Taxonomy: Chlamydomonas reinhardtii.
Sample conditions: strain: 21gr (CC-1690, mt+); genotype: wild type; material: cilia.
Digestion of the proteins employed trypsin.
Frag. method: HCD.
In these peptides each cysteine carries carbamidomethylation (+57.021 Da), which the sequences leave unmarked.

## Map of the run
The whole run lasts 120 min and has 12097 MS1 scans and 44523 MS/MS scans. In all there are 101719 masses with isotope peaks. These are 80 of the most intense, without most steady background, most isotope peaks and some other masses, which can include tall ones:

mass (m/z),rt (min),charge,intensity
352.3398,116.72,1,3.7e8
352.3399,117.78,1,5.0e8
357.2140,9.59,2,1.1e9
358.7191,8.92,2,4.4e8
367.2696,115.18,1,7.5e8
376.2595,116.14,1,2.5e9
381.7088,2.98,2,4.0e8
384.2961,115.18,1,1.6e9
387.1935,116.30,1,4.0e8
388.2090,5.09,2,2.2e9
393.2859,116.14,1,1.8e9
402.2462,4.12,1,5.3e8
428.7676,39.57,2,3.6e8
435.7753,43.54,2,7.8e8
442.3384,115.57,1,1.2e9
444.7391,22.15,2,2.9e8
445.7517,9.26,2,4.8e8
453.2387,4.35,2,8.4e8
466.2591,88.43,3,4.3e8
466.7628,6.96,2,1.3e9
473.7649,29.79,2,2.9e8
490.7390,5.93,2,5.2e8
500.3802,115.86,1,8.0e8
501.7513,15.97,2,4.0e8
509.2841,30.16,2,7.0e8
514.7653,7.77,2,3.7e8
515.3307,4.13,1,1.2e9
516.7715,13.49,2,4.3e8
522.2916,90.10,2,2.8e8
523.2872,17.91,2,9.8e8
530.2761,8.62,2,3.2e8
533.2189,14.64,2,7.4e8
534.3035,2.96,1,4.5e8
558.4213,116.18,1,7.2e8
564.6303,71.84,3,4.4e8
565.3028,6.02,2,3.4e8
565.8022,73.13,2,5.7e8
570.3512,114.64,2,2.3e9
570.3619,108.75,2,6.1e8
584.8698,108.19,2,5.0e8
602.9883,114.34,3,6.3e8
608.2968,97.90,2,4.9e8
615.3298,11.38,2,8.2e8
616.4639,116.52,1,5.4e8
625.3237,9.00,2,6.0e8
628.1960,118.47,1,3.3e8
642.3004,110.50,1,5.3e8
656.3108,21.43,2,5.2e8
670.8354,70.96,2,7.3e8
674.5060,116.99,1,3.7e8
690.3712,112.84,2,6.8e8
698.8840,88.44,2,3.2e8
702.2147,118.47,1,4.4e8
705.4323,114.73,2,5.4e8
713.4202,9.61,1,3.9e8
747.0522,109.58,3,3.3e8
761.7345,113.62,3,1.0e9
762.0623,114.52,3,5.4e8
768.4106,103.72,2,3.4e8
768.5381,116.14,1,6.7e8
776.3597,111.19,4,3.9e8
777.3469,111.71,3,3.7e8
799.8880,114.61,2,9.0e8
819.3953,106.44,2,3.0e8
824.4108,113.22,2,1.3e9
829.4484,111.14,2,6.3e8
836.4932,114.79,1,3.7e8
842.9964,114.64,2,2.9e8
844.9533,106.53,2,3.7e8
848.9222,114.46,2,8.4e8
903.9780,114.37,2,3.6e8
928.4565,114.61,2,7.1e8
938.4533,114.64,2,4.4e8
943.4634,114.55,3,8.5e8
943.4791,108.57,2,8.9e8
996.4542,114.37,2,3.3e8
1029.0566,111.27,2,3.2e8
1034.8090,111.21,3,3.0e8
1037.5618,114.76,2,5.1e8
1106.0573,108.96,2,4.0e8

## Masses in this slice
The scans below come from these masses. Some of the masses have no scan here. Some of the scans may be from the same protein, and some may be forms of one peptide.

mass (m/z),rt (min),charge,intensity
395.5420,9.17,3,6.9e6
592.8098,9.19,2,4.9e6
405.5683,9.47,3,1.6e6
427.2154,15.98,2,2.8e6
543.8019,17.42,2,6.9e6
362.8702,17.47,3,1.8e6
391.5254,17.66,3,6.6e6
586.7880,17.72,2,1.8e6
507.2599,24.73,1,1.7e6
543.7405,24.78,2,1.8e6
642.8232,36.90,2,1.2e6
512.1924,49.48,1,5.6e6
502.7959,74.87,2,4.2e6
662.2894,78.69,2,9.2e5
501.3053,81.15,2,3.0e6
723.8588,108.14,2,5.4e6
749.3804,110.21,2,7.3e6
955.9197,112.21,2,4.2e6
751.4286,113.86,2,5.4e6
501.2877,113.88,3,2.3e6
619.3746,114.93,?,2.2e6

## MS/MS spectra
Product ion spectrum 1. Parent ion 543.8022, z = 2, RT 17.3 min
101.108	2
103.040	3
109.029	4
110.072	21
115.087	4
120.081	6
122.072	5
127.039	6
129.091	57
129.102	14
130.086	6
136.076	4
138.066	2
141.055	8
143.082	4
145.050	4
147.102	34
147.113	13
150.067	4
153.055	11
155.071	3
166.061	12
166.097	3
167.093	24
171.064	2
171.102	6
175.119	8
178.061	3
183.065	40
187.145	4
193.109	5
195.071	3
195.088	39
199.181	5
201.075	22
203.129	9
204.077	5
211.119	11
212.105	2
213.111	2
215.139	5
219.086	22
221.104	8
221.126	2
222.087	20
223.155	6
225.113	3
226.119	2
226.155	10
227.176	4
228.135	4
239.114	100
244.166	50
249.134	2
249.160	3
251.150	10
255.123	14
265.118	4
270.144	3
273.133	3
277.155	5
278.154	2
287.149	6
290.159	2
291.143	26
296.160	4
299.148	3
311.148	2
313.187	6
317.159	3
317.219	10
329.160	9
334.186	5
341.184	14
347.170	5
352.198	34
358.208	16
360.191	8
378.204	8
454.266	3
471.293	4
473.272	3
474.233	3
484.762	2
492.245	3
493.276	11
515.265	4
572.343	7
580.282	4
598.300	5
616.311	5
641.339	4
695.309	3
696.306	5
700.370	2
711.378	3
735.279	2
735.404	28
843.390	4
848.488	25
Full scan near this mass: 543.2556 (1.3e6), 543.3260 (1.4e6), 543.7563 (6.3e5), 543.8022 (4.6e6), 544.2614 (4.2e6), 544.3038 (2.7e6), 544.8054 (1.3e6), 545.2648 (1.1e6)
Peptide call: THLYTINPK
ID confidence: 0.99
Protein: Dynein-1-alpha heavy chain, flagellar inner arm I1 complex (DHC1, Q9SMH3)
Explained peaks:
b2 239.114
y2 244.166
b3 352.198
y6 735.404
y7 848.488
imm. H 110.072
y3 358.208
y3-NH3 341.184
y1-H2O 129.102
y1 147.113
y8 2+ 493.276
a2 211.119
y2-H2O 226.155
int(LYT) 378.204
int(LYT-H2O) 360.191
b2-H2O 221.104
y5 572.343
y1-NH3 130.086
b3-H2O 334.186
b5-H2O 598.300
b5 616.311
b4 515.265
y4 471.293
imm. Y 136.076
y4-NH3 454.266
b6-H2O 711.378
int(YTIN) 492.245
y8-NH3 2+ 484.762
imm. K 101.108

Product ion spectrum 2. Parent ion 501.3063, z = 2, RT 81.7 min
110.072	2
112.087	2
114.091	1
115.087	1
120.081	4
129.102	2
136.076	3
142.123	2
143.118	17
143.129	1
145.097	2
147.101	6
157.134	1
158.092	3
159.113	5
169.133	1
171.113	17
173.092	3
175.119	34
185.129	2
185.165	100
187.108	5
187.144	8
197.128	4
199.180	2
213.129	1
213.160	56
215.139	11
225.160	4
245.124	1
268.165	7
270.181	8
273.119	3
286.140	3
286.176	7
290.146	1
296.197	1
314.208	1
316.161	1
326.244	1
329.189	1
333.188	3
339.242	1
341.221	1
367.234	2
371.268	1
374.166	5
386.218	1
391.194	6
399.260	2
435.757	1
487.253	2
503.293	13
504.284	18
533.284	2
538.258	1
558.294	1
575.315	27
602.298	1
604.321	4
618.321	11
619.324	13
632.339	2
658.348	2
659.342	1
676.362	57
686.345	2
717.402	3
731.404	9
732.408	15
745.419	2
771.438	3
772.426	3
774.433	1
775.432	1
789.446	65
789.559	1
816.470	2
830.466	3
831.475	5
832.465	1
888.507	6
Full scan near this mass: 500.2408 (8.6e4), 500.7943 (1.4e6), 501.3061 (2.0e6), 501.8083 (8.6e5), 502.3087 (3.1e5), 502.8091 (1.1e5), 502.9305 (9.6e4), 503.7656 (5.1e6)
Peptide call: LVITALTDR
ID confidence: 0.99
Protein: Dynein-1-alpha heavy chain, flagellar inner arm I1 complex (DHC1, Q9SMH3)
Explained peaks:
a2 185.165
y7 789.446
y6 676.362
b2 213.160
y1 175.119
y5 575.315
int(IT) 215.139
int(IT-CO) 187.144
int(ITA-H2O) 268.165
int(ITA) 286.176
y3 391.194
y8 888.507
y3-NH3 374.166
int(IT-H2O) 197.128
y7-H2O 771.438
y1-NH3 158.092
int(TA) 173.092
y2-NH3 273.119
y7-NH3 772.426
int(AL) 185.129
y6-H2O 658.348
int(ITAL) 399.260
imm. R-NH3 112.087
int(TA-CO) 145.097
y4-NH3 487.253
y2 290.146
int(VIT-H2O) 296.197
y6-NH3 659.342
int(AL-CO) 157.134
y7-H2O 2+ 386.218
b3 326.244
int(VIT) 314.208
y8-H2O 2+ 435.757
Probably co-isolated: GLVLDGLASR/2 at m/z 500.79, with b2 171.113, b3 270.181, y3 333.188, y5 503.293, y6 618.321, y7 731.404

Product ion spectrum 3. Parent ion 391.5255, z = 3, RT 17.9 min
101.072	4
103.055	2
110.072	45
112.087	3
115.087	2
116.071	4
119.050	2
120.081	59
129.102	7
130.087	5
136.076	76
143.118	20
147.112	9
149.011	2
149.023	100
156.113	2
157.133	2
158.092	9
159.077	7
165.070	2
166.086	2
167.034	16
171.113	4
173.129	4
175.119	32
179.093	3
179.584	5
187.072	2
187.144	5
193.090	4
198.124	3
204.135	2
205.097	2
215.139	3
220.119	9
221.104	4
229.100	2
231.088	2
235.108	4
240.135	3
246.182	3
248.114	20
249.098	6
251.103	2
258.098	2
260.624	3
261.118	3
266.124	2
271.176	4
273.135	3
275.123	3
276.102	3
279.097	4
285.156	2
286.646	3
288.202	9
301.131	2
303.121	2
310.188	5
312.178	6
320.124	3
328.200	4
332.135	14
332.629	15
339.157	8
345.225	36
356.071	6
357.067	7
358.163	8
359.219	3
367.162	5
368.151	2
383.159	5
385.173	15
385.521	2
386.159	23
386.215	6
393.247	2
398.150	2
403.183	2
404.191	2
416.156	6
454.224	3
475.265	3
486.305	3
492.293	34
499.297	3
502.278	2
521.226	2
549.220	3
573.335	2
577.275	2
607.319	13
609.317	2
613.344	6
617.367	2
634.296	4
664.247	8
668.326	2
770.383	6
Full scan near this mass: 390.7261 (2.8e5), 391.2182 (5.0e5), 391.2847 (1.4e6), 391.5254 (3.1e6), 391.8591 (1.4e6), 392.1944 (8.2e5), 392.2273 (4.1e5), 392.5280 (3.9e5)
Peptide call: QHHYDFGLR
ID confidence: 0.99
Protein: Dynein-1-alpha heavy chain, flagellar inner arm I1 complex (DHC1, Q9SMH3)
Explained peaks:
imm. Y 136.076
imm. F 120.081
imm. H 110.072
y3 345.225
y4 492.293
y1 175.119
b3-NH3 386.159
int(GL-CO) 143.118
b2-H2O 248.114
b5-NH3 2+ 332.629
b3-H2O 385.173
b5-H2O 2+ 332.135
y5 607.319
y2 288.202
y1-NH3 158.092
b5-NH3 664.247
b2-NH3 249.098
y6 770.383
int(HYD) 416.156
y2-NH3 271.176
int(YD) 279.097
y3-NH3 328.200
int(GL) 171.113
b3-H2O 2+ 193.090
a1 101.072
y7 2+ 454.224
y4-NH3 475.265
int(HH) 275.123
imm. R-NH3 112.087
b4-NH3 549.220
int(DFG) 320.124
int(HY-CO) 273.135
int(HY) 301.131
int(FG) 205.097
b2 266.124
parent-H2O 3+ 385.521
int(YD-CO) 251.103
b3 403.183

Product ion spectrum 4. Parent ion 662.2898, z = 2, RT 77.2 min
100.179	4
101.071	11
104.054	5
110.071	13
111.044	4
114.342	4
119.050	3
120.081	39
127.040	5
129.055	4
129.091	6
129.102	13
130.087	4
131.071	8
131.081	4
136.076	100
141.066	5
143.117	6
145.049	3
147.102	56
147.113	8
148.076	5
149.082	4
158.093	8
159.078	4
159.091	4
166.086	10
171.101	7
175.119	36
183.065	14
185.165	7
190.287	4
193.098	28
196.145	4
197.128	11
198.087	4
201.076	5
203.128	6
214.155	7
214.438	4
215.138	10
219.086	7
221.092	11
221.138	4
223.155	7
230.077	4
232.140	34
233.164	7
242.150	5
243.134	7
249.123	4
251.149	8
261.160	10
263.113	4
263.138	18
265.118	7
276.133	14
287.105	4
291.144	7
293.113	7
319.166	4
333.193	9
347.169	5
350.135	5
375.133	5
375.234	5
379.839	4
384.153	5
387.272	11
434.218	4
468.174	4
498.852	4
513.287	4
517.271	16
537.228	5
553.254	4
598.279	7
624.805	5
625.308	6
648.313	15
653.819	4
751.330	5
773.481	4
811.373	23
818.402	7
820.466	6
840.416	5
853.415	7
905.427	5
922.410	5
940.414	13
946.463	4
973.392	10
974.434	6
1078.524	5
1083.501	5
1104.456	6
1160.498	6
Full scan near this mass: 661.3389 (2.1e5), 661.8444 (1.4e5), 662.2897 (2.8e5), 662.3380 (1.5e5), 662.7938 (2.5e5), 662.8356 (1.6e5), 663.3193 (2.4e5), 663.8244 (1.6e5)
Peptide call: YGYEYMGLN[Deamidated]GR
ID confidence: 0.99
Protein: Dynein-1-alpha heavy chain, flagellar inner arm I1 complex (DHC1, Q9SMH3)
Explained peaks:
imm. Y 136.076
y1 175.119
y2 232.140
a2 193.098
y7 811.373
y5 517.271
y6 648.313
y8 940.414
b2 221.092
y1-NH3 158.093
y10 1160.498
int(GYE) 350.135
y3 347.169
y8-H2O 922.410
imm. M 104.054
b3 384.153

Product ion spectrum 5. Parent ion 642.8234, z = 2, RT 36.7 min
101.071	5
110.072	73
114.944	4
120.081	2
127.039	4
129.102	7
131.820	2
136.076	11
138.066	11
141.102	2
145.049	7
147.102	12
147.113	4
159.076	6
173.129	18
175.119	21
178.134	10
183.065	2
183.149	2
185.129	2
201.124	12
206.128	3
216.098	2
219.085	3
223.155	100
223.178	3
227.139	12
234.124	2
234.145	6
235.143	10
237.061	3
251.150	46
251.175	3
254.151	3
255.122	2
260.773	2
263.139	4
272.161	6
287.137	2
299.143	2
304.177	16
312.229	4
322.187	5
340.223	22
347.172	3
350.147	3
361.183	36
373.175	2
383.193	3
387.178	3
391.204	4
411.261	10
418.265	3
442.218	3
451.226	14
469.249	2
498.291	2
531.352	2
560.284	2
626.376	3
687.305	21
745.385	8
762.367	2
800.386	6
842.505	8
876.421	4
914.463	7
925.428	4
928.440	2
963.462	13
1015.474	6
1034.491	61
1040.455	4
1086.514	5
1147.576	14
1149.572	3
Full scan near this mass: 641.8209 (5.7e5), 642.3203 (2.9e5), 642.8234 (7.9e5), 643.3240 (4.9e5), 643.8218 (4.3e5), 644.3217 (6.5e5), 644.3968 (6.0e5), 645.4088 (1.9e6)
Peptide call: HIASMGLVDGER
ID confidence: 0.99
Protein: Dynein-1-alpha heavy chain, flagellar inner arm I1 complex (DHC1, Q9SMH3)
Explained peaks:
a2 223.155
imm. H 110.072
y10 1034.491
b2 251.150
y3 361.183
y1 175.119
b3-H2O 304.177
y11 1147.576
y9 963.462
y7 745.385
int(IAS) 272.161
int(AS) 159.076
b3 322.187
y8 876.421
b4-H2O 391.204
int(IAS-H2O) 254.151
y2-NH3 287.137
int(IA) 185.129
b6 2+ 299.143

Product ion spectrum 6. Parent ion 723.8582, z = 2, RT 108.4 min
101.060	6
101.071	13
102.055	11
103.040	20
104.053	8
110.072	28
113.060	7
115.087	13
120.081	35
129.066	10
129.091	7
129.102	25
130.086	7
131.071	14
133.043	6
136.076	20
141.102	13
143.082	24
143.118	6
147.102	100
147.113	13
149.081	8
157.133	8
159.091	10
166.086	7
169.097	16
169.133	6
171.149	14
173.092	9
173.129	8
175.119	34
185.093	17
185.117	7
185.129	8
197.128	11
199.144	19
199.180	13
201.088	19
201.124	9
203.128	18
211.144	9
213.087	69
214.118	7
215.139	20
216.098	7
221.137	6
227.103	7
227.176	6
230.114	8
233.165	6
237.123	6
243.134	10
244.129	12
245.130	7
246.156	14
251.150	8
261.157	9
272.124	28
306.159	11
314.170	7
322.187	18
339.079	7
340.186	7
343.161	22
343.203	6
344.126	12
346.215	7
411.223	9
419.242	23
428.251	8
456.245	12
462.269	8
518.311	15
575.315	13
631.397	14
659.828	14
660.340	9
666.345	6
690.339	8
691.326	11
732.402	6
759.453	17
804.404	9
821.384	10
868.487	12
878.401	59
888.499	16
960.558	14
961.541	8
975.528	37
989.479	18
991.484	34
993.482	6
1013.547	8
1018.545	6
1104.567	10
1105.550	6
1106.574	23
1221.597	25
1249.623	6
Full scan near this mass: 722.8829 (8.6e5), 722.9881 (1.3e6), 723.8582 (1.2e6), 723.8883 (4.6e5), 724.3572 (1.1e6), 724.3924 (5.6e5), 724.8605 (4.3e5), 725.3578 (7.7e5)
Peptide call: GAPDMSEQLVLMR
ID confidence: 0.99
Protein: Dynein-1-alpha heavy chain, flagellar inner arm I1 complex (DHC1, Q9SMH3)
Explained peaks:
y8 975.528
y1 175.119
y10 1221.597
y3 419.242
y9 1106.574
y6 759.453
y7 888.499
y4 518.311
y11 2+ 659.828
y5 631.397
a2 101.071
imm. E 102.055
y2 306.159
b2 129.066
imm. M 104.053

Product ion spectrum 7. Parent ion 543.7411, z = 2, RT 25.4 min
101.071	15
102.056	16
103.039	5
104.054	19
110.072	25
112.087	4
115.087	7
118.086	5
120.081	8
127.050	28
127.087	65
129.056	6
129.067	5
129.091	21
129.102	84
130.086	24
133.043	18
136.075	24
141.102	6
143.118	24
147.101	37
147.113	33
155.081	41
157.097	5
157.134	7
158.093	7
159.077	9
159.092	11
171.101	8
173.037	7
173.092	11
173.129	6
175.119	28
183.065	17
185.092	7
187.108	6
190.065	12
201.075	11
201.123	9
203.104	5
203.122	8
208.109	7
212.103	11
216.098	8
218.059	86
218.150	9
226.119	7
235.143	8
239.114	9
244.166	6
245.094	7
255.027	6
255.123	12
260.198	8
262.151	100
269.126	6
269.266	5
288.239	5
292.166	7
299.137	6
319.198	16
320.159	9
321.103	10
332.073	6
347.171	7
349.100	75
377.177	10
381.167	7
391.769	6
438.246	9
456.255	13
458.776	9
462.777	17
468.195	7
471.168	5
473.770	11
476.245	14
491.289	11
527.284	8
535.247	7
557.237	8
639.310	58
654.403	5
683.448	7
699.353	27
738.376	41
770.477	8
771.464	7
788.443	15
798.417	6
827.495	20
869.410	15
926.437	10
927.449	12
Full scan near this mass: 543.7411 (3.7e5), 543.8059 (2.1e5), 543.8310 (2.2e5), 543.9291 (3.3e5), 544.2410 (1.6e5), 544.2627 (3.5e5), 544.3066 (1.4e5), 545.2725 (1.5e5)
Peptide call: CGMVYVDSR
ID confidence: 0.99
Protein: Dynein-1-alpha heavy chain, flagellar inner arm I1 complex (DHC1, Q9SMH3)
Explained peaks:
y2 262.151
b2 218.059
b3 349.100
y5 639.310
y6 738.376
y1 175.119
imm. Y 136.075
imm. M 104.054
a1 133.043
y7 869.410
y4 476.245
a2 190.065
y8 926.437
a3 321.103
y3 377.177
y5 2+ 320.159
y1-NH3 158.093
imm. R-NH3 112.087

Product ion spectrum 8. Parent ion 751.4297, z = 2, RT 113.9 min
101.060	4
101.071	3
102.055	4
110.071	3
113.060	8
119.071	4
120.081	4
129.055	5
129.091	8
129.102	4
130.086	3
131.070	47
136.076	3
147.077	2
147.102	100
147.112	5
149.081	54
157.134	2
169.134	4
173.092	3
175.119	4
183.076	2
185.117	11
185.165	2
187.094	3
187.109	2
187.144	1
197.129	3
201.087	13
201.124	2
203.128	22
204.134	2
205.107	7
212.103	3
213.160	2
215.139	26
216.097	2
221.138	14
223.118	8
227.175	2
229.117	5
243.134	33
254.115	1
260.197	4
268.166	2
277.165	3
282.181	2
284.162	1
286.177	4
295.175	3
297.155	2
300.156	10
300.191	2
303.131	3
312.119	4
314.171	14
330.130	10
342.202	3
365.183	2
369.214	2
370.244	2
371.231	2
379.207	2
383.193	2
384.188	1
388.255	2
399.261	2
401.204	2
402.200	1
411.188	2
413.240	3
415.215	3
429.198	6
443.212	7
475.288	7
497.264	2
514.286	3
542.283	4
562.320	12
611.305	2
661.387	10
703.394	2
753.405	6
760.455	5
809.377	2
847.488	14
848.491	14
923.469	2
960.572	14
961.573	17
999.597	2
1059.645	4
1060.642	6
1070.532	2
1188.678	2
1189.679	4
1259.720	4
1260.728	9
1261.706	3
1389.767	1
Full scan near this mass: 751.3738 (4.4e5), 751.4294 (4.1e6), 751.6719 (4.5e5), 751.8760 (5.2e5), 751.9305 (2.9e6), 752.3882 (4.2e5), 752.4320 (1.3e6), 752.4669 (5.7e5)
Peptide call: IEAEVLSVVSSQIK
ID confidence: 0.99
Protein: Dynein-1-alpha heavy chain, flagellar inner arm I1 complex (DHC1, Q9SMH3)
Explained peaks:
b2 243.134
a2 215.139
y9 M+1 961.573
y8 M+1 848.491
y8 847.488
y9 960.572
b3 314.171
y5 562.320
int(AEV) 300.156
y6 661.387
int(EAE) 330.130
b4 443.212
y4 475.288
int(EAEV) 429.198
y1 147.112
y7 760.455
y10 1059.645
b5 542.283
a3 286.177
y2 260.197
int(EAE-H2O) 312.119
imm. E 102.055
y12 1259.720
y1-H2O 129.102
imm. Q 101.071
int(SSQ) 303.131
int(AEVL) 413.240
a5 514.286
y1-NH3 130.086
a4 415.215
int(EVL) 342.202
y3 388.255
int(VLS-H2O) 282.181
int(VLS) 300.191
y11 1188.678
y3-NH3 371.231
int(VLSV) 399.261
y3-H2O 370.244
int(VSSQ) 402.200

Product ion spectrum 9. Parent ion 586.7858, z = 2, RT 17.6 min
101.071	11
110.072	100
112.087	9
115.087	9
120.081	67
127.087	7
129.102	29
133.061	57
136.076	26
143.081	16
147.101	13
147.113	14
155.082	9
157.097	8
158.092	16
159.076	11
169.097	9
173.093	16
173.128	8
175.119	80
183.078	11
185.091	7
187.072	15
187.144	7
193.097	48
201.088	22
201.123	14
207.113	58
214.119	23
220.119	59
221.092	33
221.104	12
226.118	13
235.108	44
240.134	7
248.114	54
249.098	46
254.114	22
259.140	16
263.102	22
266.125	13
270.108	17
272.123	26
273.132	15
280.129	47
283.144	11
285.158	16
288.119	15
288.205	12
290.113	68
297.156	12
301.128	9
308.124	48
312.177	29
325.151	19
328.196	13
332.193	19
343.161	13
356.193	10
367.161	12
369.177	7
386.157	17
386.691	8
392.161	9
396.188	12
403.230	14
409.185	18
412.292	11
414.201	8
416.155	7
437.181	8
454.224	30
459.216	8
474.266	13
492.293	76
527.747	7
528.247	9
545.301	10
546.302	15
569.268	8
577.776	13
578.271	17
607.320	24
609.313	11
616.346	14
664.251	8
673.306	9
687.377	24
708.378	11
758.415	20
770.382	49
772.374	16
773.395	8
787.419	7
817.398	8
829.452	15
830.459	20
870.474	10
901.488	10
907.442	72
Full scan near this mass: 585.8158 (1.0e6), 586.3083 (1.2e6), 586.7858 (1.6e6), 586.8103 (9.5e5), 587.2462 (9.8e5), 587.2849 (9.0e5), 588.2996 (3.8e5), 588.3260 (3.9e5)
The same neutral mass as scan 3, in a different charge state and at about the same time. Shared peaks include scan 3's b2, y1, y2, y4, y5, y6 and y7 2+.
Peptide call: QHHYDFGLR
ID confidence: 0.99
Protein: Dynein-1-alpha heavy chain, flagellar inner arm I1 complex (DHC1, Q9SMH3)
Explained peaks:
imm. H 110.072
y1 175.119
y4 492.293
y7 907.442
imm. F 120.081
b2-H2O 248.114
y6 770.382
b2-NH3 249.098
y7 2+ 454.224
imm. Y 136.076
y5 607.320
b3-NH3 386.157
parent-NH3 2+ 578.271
y1-NH3 158.092
y3-NH3 328.196
parent-H2O 2+ 577.776
b2 266.125
y2 288.205
a1 101.071
imm. R-NH3 112.087
b5-NH3 664.251
int(HYD) 416.155

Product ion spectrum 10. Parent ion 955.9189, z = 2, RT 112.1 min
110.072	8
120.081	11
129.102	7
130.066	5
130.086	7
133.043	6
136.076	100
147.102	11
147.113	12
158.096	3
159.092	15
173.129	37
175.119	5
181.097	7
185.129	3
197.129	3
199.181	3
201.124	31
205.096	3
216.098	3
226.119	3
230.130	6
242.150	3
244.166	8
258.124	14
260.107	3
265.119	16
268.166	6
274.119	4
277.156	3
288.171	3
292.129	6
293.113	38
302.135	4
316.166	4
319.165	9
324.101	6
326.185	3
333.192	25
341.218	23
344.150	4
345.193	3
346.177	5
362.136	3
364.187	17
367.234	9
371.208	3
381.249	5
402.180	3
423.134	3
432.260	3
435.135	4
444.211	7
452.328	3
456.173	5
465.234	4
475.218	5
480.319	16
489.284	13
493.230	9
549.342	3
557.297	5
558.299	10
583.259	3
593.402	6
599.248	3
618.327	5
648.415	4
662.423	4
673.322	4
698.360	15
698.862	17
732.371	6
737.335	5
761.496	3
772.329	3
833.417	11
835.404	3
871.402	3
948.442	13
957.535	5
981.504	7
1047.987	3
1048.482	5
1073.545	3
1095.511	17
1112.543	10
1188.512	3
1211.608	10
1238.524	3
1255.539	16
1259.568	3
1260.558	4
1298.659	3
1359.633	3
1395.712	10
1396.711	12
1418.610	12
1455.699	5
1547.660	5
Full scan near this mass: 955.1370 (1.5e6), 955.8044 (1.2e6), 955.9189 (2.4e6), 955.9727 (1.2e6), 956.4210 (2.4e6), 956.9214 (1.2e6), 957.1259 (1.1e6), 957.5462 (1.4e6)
Peptide call: SLYEYCFDTNEGVWK
ID confidence: 0.99
Protein: Dynein-1-alpha heavy chain, flagellar inner arm I1 complex (DHC1, Q9SMH3)
Explained peaks:
imm. Y 136.076
int(YE) 293.113
a2 173.129
b2 201.124
y2 333.192
y9 1095.511
b3 364.187
int(YE-CO) 265.119
y10 1255.539
imm. W 159.092
y8 948.442
y4 489.284
y11 1418.610
y1 147.113
imm. F 120.081
y7 833.417
b4 493.230
y1-H2O 129.102
y1-NH3 130.086
int(YC) 324.101
y6 732.371
imm. C(cam) 133.043
b4-H2O 475.218
y5 618.327
b3-H2O 346.177
y12 1547.660
a4 465.234
y2-NH3 316.166
y10-NH3 1238.524
y3 432.260
int(CFD) 423.134
int(TN) 216.098
int(LY) 277.156
Probably co-isolated: WALDDVVMSSEVTHPPK/2 at m/z 955.97, with y2 244.166, b2 258.124, y3 341.218, b3 371.208, y9 981.504, y10 1112.543, y11 1211.608

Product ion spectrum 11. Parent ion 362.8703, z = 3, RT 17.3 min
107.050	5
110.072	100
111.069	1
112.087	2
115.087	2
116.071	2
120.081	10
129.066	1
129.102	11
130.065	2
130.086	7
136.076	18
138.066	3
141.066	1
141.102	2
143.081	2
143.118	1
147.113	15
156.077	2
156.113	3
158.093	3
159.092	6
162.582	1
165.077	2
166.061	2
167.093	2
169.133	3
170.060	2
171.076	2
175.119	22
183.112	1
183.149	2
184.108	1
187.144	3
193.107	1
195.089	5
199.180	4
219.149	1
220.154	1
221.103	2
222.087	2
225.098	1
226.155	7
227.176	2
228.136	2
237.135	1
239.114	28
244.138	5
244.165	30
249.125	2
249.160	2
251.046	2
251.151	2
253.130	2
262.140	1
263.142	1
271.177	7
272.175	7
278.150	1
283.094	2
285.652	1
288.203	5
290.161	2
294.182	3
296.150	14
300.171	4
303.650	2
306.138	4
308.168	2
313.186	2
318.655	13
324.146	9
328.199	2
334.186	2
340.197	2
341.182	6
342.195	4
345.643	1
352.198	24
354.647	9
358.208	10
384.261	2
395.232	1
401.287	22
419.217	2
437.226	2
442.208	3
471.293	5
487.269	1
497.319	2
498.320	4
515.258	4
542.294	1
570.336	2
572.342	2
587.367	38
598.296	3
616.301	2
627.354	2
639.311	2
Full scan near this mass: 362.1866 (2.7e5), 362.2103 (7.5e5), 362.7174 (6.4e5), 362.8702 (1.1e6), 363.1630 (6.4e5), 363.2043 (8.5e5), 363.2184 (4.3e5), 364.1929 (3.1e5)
The same neutral mass as scan 1, in a different charge state and at about the same time. The peaks in common include that scan's b2, b3, b4, y1, y2, y3, y4 and y5.
Peptide call: THLYTINPK
ID confidence: 0.99
Protein: Dynein-1-alpha heavy chain, flagellar inner arm I1 complex (DHC1, Q9SMH3)
Explained peaks:
imm. H 110.072
y2 244.165
b2 239.114
b3 352.198
imm. Y 136.076
y1 147.113
y1-H2O 129.102
y3 358.208
y2-H2O 226.155
y1-NH3 130.086
y3-NH3 341.182
y4 471.293
b4 515.258
b5-H2O 598.296
int(HL) 251.151
y5 572.342
b2-H2O 221.103
y3-H2O 340.197
b3-H2O 334.186
int(IN) 228.136
a4 487.269

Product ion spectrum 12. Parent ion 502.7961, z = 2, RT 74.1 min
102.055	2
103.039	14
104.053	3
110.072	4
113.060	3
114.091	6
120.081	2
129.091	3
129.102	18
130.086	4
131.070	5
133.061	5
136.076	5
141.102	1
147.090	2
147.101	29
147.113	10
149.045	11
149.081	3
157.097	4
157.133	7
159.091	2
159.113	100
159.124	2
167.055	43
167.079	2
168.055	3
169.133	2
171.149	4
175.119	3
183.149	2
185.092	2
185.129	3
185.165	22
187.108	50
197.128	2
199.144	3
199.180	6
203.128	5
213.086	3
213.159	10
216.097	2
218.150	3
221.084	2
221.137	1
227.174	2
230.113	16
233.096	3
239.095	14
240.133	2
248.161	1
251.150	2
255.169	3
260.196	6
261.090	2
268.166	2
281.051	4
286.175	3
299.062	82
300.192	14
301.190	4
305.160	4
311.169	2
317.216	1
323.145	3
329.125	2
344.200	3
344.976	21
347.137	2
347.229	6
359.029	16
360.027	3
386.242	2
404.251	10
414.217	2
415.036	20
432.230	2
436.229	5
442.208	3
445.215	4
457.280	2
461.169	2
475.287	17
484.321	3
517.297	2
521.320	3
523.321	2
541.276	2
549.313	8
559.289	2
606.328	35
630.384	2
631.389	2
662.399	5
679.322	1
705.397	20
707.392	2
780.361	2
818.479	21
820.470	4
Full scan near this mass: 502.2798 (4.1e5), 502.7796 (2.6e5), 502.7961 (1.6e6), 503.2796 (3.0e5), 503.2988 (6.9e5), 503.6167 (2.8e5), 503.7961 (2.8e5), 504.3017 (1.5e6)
Peptide call: SVLVMAGSLK
ID confidence: 0.99
Protein: Dynein-1-alpha heavy chain, flagellar inner arm I1 complex (DHC1, Q9SMH3)
Explained peaks:
a2 159.113
b2 187.108
y6 606.328
y8 818.479
y7 705.397
y1-H2O 129.102
y5 475.287
b3 300.192
y4 404.251
y1 147.113
y3 347.229
y2 260.196
y1-NH3 130.086
y7-H2O 2+ 344.200
imm. M 104.053
int(AGS) 216.097
y4-H2O 386.242
int(MAGS) 347.137
y5-H2O 457.280

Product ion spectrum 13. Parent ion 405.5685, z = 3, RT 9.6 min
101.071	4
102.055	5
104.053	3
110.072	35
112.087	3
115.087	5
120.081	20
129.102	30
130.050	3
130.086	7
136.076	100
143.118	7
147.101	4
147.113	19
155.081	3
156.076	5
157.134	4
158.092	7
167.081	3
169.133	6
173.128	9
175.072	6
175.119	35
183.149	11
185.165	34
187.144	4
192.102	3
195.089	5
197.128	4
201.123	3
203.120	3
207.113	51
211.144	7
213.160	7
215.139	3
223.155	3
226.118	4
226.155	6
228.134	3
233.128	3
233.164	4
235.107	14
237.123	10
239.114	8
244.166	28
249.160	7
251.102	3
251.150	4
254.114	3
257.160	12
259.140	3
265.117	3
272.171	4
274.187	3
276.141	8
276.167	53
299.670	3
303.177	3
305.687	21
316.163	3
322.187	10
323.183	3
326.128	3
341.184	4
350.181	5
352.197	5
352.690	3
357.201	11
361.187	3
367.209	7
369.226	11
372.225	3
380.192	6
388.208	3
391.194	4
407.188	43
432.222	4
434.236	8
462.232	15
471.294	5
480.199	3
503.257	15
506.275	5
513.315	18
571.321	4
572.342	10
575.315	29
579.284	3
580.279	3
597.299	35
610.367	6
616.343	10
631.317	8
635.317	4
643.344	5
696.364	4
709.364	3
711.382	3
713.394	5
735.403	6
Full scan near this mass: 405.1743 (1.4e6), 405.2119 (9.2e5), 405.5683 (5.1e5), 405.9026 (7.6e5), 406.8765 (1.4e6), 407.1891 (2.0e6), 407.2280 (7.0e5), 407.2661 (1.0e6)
Against scan 1, the neutral mass is about 128.09 Da heavier. Recurring here: that scan's y1, y2, y4, y5 and y6. Moved by the same mass: that scan's b2 to 367.209 (b3 here).
Peptide call: KTHLYTINPK
ID confidence: 0.99
Protein: Dynein-1-alpha heavy chain, flagellar inner arm I1 complex (DHC1, Q9SMH3)
Explained peaks:
imm. Y 136.076
imm. H 110.072
y1-H2O 129.102
y2 244.166
y1 147.113
b5 2+ 322.187
y5 572.342
y1-NH3 130.086
b3 367.209
y2-H2O 226.155
y6 735.403
y4 471.294
int(THL) 352.197
b3-NH3 350.181
y3-NH3 341.184

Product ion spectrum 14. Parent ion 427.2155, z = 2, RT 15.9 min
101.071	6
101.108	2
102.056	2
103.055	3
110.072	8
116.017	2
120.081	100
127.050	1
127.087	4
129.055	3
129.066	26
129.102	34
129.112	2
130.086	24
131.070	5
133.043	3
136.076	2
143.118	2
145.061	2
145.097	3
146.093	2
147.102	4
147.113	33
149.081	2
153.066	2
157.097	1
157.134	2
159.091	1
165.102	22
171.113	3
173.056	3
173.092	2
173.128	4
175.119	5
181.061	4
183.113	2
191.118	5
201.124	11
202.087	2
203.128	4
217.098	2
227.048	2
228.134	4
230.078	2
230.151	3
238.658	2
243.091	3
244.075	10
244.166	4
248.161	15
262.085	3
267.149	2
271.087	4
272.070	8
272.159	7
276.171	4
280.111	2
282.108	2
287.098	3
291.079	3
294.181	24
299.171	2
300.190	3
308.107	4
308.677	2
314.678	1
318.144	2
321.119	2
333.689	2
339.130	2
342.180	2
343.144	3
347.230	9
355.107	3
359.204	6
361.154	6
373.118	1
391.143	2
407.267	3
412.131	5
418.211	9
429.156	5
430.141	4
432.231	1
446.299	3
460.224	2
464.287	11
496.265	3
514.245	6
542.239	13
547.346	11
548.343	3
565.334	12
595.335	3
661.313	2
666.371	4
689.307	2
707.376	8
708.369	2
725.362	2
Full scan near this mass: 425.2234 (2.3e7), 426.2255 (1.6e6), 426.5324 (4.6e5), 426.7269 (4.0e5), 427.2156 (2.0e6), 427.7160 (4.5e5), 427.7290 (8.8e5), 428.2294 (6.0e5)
Peptide call: QCTGLFK
ID confidence: 0.99
Protein: Dynein-1-alpha heavy chain, flagellar inner arm I1 complex (DHC1, Q9SMH3)
Explained peaks:
imm. F 120.081
y1-H2O 129.102
y1 147.113
y2 294.181
y1-NH3 130.086
b5-H2O 542.239
y5 565.334
y4 464.287
int(CT-H2O) 244.075
parent-H2O 2+ 418.211
b2-NH3 272.070
int(TGL) 272.159
a1 101.071
b4-H2O 429.156
y2-H2O 276.171
b2-H2O 271.087
b4-NH3 430.141
imm. C(cam) 133.043
int(CT) 262.085
y3 407.267
int(GL) 171.113
y6 725.362
int(GL-CO) 143.118
b6-H2O 689.307
imm. K 101.108
b3-NH3 373.118
Probably co-isolated: FCTVVTK/2 at m/z 427.73, with y2 248.161, b2 308.107, y3 347.230, y4 446.299, y5 547.346, y6 707.376

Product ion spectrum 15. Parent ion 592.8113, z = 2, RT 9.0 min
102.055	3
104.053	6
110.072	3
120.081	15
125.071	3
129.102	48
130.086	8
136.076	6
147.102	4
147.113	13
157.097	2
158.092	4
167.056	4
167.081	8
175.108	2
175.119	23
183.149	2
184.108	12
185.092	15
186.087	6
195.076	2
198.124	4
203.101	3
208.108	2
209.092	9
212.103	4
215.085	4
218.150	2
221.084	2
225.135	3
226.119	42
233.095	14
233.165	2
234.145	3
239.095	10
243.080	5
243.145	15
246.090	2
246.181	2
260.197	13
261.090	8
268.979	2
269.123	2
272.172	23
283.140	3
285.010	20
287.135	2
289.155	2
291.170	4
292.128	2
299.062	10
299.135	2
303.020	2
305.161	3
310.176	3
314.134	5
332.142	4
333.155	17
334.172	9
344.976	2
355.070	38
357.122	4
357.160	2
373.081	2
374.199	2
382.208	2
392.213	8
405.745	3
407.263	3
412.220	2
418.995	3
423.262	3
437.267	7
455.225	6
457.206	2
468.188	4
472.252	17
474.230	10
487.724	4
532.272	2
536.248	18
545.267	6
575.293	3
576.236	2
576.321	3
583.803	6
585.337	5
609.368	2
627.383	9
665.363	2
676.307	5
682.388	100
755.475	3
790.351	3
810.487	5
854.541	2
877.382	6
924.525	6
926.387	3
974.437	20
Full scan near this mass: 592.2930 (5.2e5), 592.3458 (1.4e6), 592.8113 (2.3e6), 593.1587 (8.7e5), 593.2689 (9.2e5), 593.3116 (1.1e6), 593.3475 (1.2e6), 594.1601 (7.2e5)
Peptide call: EMNKPLPAER
ID confidence: 0.95
Protein: Dynein-1-alpha heavy chain, flagellar inner arm I1 complex (DHC1, Q9SMH3)
Explained peaks:
y6 682.388
y1 175.119
y4 472.252
a2 233.095
b2 261.090
parent-H2O 2+ 583.803
y8 924.525
imm. M 104.053
y4-NH3 455.225
y7 810.487
b2-H2O 243.080
y5 585.337
y1-NH3 158.092
b3-H2O 357.122
y7 2+ 405.745
a1 102.055
y2-NH3 287.135
b5-NH3 2+ 292.128
y6-NH3 665.363

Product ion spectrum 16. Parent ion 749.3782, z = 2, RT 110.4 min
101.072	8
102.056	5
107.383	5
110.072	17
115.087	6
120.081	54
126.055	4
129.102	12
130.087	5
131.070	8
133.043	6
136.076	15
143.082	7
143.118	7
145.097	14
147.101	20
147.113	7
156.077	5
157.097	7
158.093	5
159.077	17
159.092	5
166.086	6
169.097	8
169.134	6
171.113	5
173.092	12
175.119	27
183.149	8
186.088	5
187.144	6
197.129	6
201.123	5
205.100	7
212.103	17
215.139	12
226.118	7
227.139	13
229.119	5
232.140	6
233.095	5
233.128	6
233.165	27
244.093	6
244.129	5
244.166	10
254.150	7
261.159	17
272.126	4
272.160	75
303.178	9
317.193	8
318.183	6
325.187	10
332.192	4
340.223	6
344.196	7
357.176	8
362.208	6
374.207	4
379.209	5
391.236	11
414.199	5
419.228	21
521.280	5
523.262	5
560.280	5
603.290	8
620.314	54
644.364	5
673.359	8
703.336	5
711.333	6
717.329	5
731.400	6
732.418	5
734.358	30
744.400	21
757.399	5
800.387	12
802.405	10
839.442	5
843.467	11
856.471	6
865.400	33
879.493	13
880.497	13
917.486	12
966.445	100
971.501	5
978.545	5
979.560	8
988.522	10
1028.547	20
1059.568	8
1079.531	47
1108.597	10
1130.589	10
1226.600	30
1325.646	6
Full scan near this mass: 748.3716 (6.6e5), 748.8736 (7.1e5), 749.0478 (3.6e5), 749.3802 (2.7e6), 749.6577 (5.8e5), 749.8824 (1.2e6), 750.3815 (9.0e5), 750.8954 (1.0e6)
Peptide call: TGIFITMNPGYAGR
ID confidence: 0.99
Protein: Dynein-1-alpha heavy chain, flagellar inner arm I1 complex (DHC1, Q9SMH3)
Explained peaks:
y9 966.445
b3 272.160
imm. F 120.081
y6 620.314
y10 1079.531
y8 865.400
y7 734.358
y11 1226.600
int(IF-CO) 233.165
y1 175.119
b4 419.228
b2 159.077
int(NP) 212.103
int(IF) 261.159
imm. Y 136.076
int(IT) 215.139
a4 391.236
a3 244.166
y3 303.178
y6-NH3 603.290
int(FIT-H2O) 344.196
int(TM-CO) 205.100
int(GI-CO) 143.118
b3-H2O 254.150
int(IT-H2O) 197.129
int(IT-CO) 187.144
int(FIT) 362.208
y2 232.140
int(GIF) 318.183
y1-NH3 158.093
int(GI) 171.113
y7-NH3 717.329
y5 523.262
int(TM) 233.095
Probably co-isolated: LDAGLGQVAAAVDAAR/2 at m/z 749.41, with b2 229.119, y3 317.193, b4 357.176, y7 673.359, y8 744.400, y9 843.467, y11 1028.547

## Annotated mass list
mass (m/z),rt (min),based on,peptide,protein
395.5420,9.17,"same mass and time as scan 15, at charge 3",EMNKPLPAER,DHC1
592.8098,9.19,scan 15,EMNKPLPAER,DHC1
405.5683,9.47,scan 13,KTHLYTINPK,DHC1
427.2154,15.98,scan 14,QCTGLFK,DHC1
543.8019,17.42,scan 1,THLYTINPK,DHC1
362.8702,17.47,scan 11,THLYTINPK,DHC1
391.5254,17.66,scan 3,QHHYDFGLR,DHC1
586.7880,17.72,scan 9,QHHYDFGLR,DHC1
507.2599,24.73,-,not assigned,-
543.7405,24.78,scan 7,CGMVYVDSR,DHC1
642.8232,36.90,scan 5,HIASMGLVDGER,DHC1
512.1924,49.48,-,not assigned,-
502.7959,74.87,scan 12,SVLVMAGSLK,DHC1
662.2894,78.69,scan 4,YGYEYMGLN[Deamidated]GR,DHC1
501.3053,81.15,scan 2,LVITALTDR,DHC1
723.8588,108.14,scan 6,GAPDMSEQLVLMR,DHC1
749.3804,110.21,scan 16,TGIFITMNPGYAGR,DHC1
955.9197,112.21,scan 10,SLYEYCFDTNEGVWK,DHC1
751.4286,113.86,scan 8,IEAEVLSVVSSQIK,DHC1
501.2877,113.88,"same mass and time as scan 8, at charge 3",IEAEVLSVVSSQIK,DHC1
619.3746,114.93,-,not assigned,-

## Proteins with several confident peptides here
- Scans 1, 2, 3, 4, 5, 6, 7, 8, 9, 10, 11, 12, 13, 14, 15 and 16: 14 peptides of Dynein-1-alpha heavy chain, flagellar inner arm I1 complex (DHC1, Q9SMH3). These scans cover residues 1913-1939, 2015-2028, 2054-2067, 2125-2133, 2137-2146, 2148-2160, 2265-2274, 2303-2312, 2376-2384, 2505-2516 and 2526-2540 of its 4625 residues.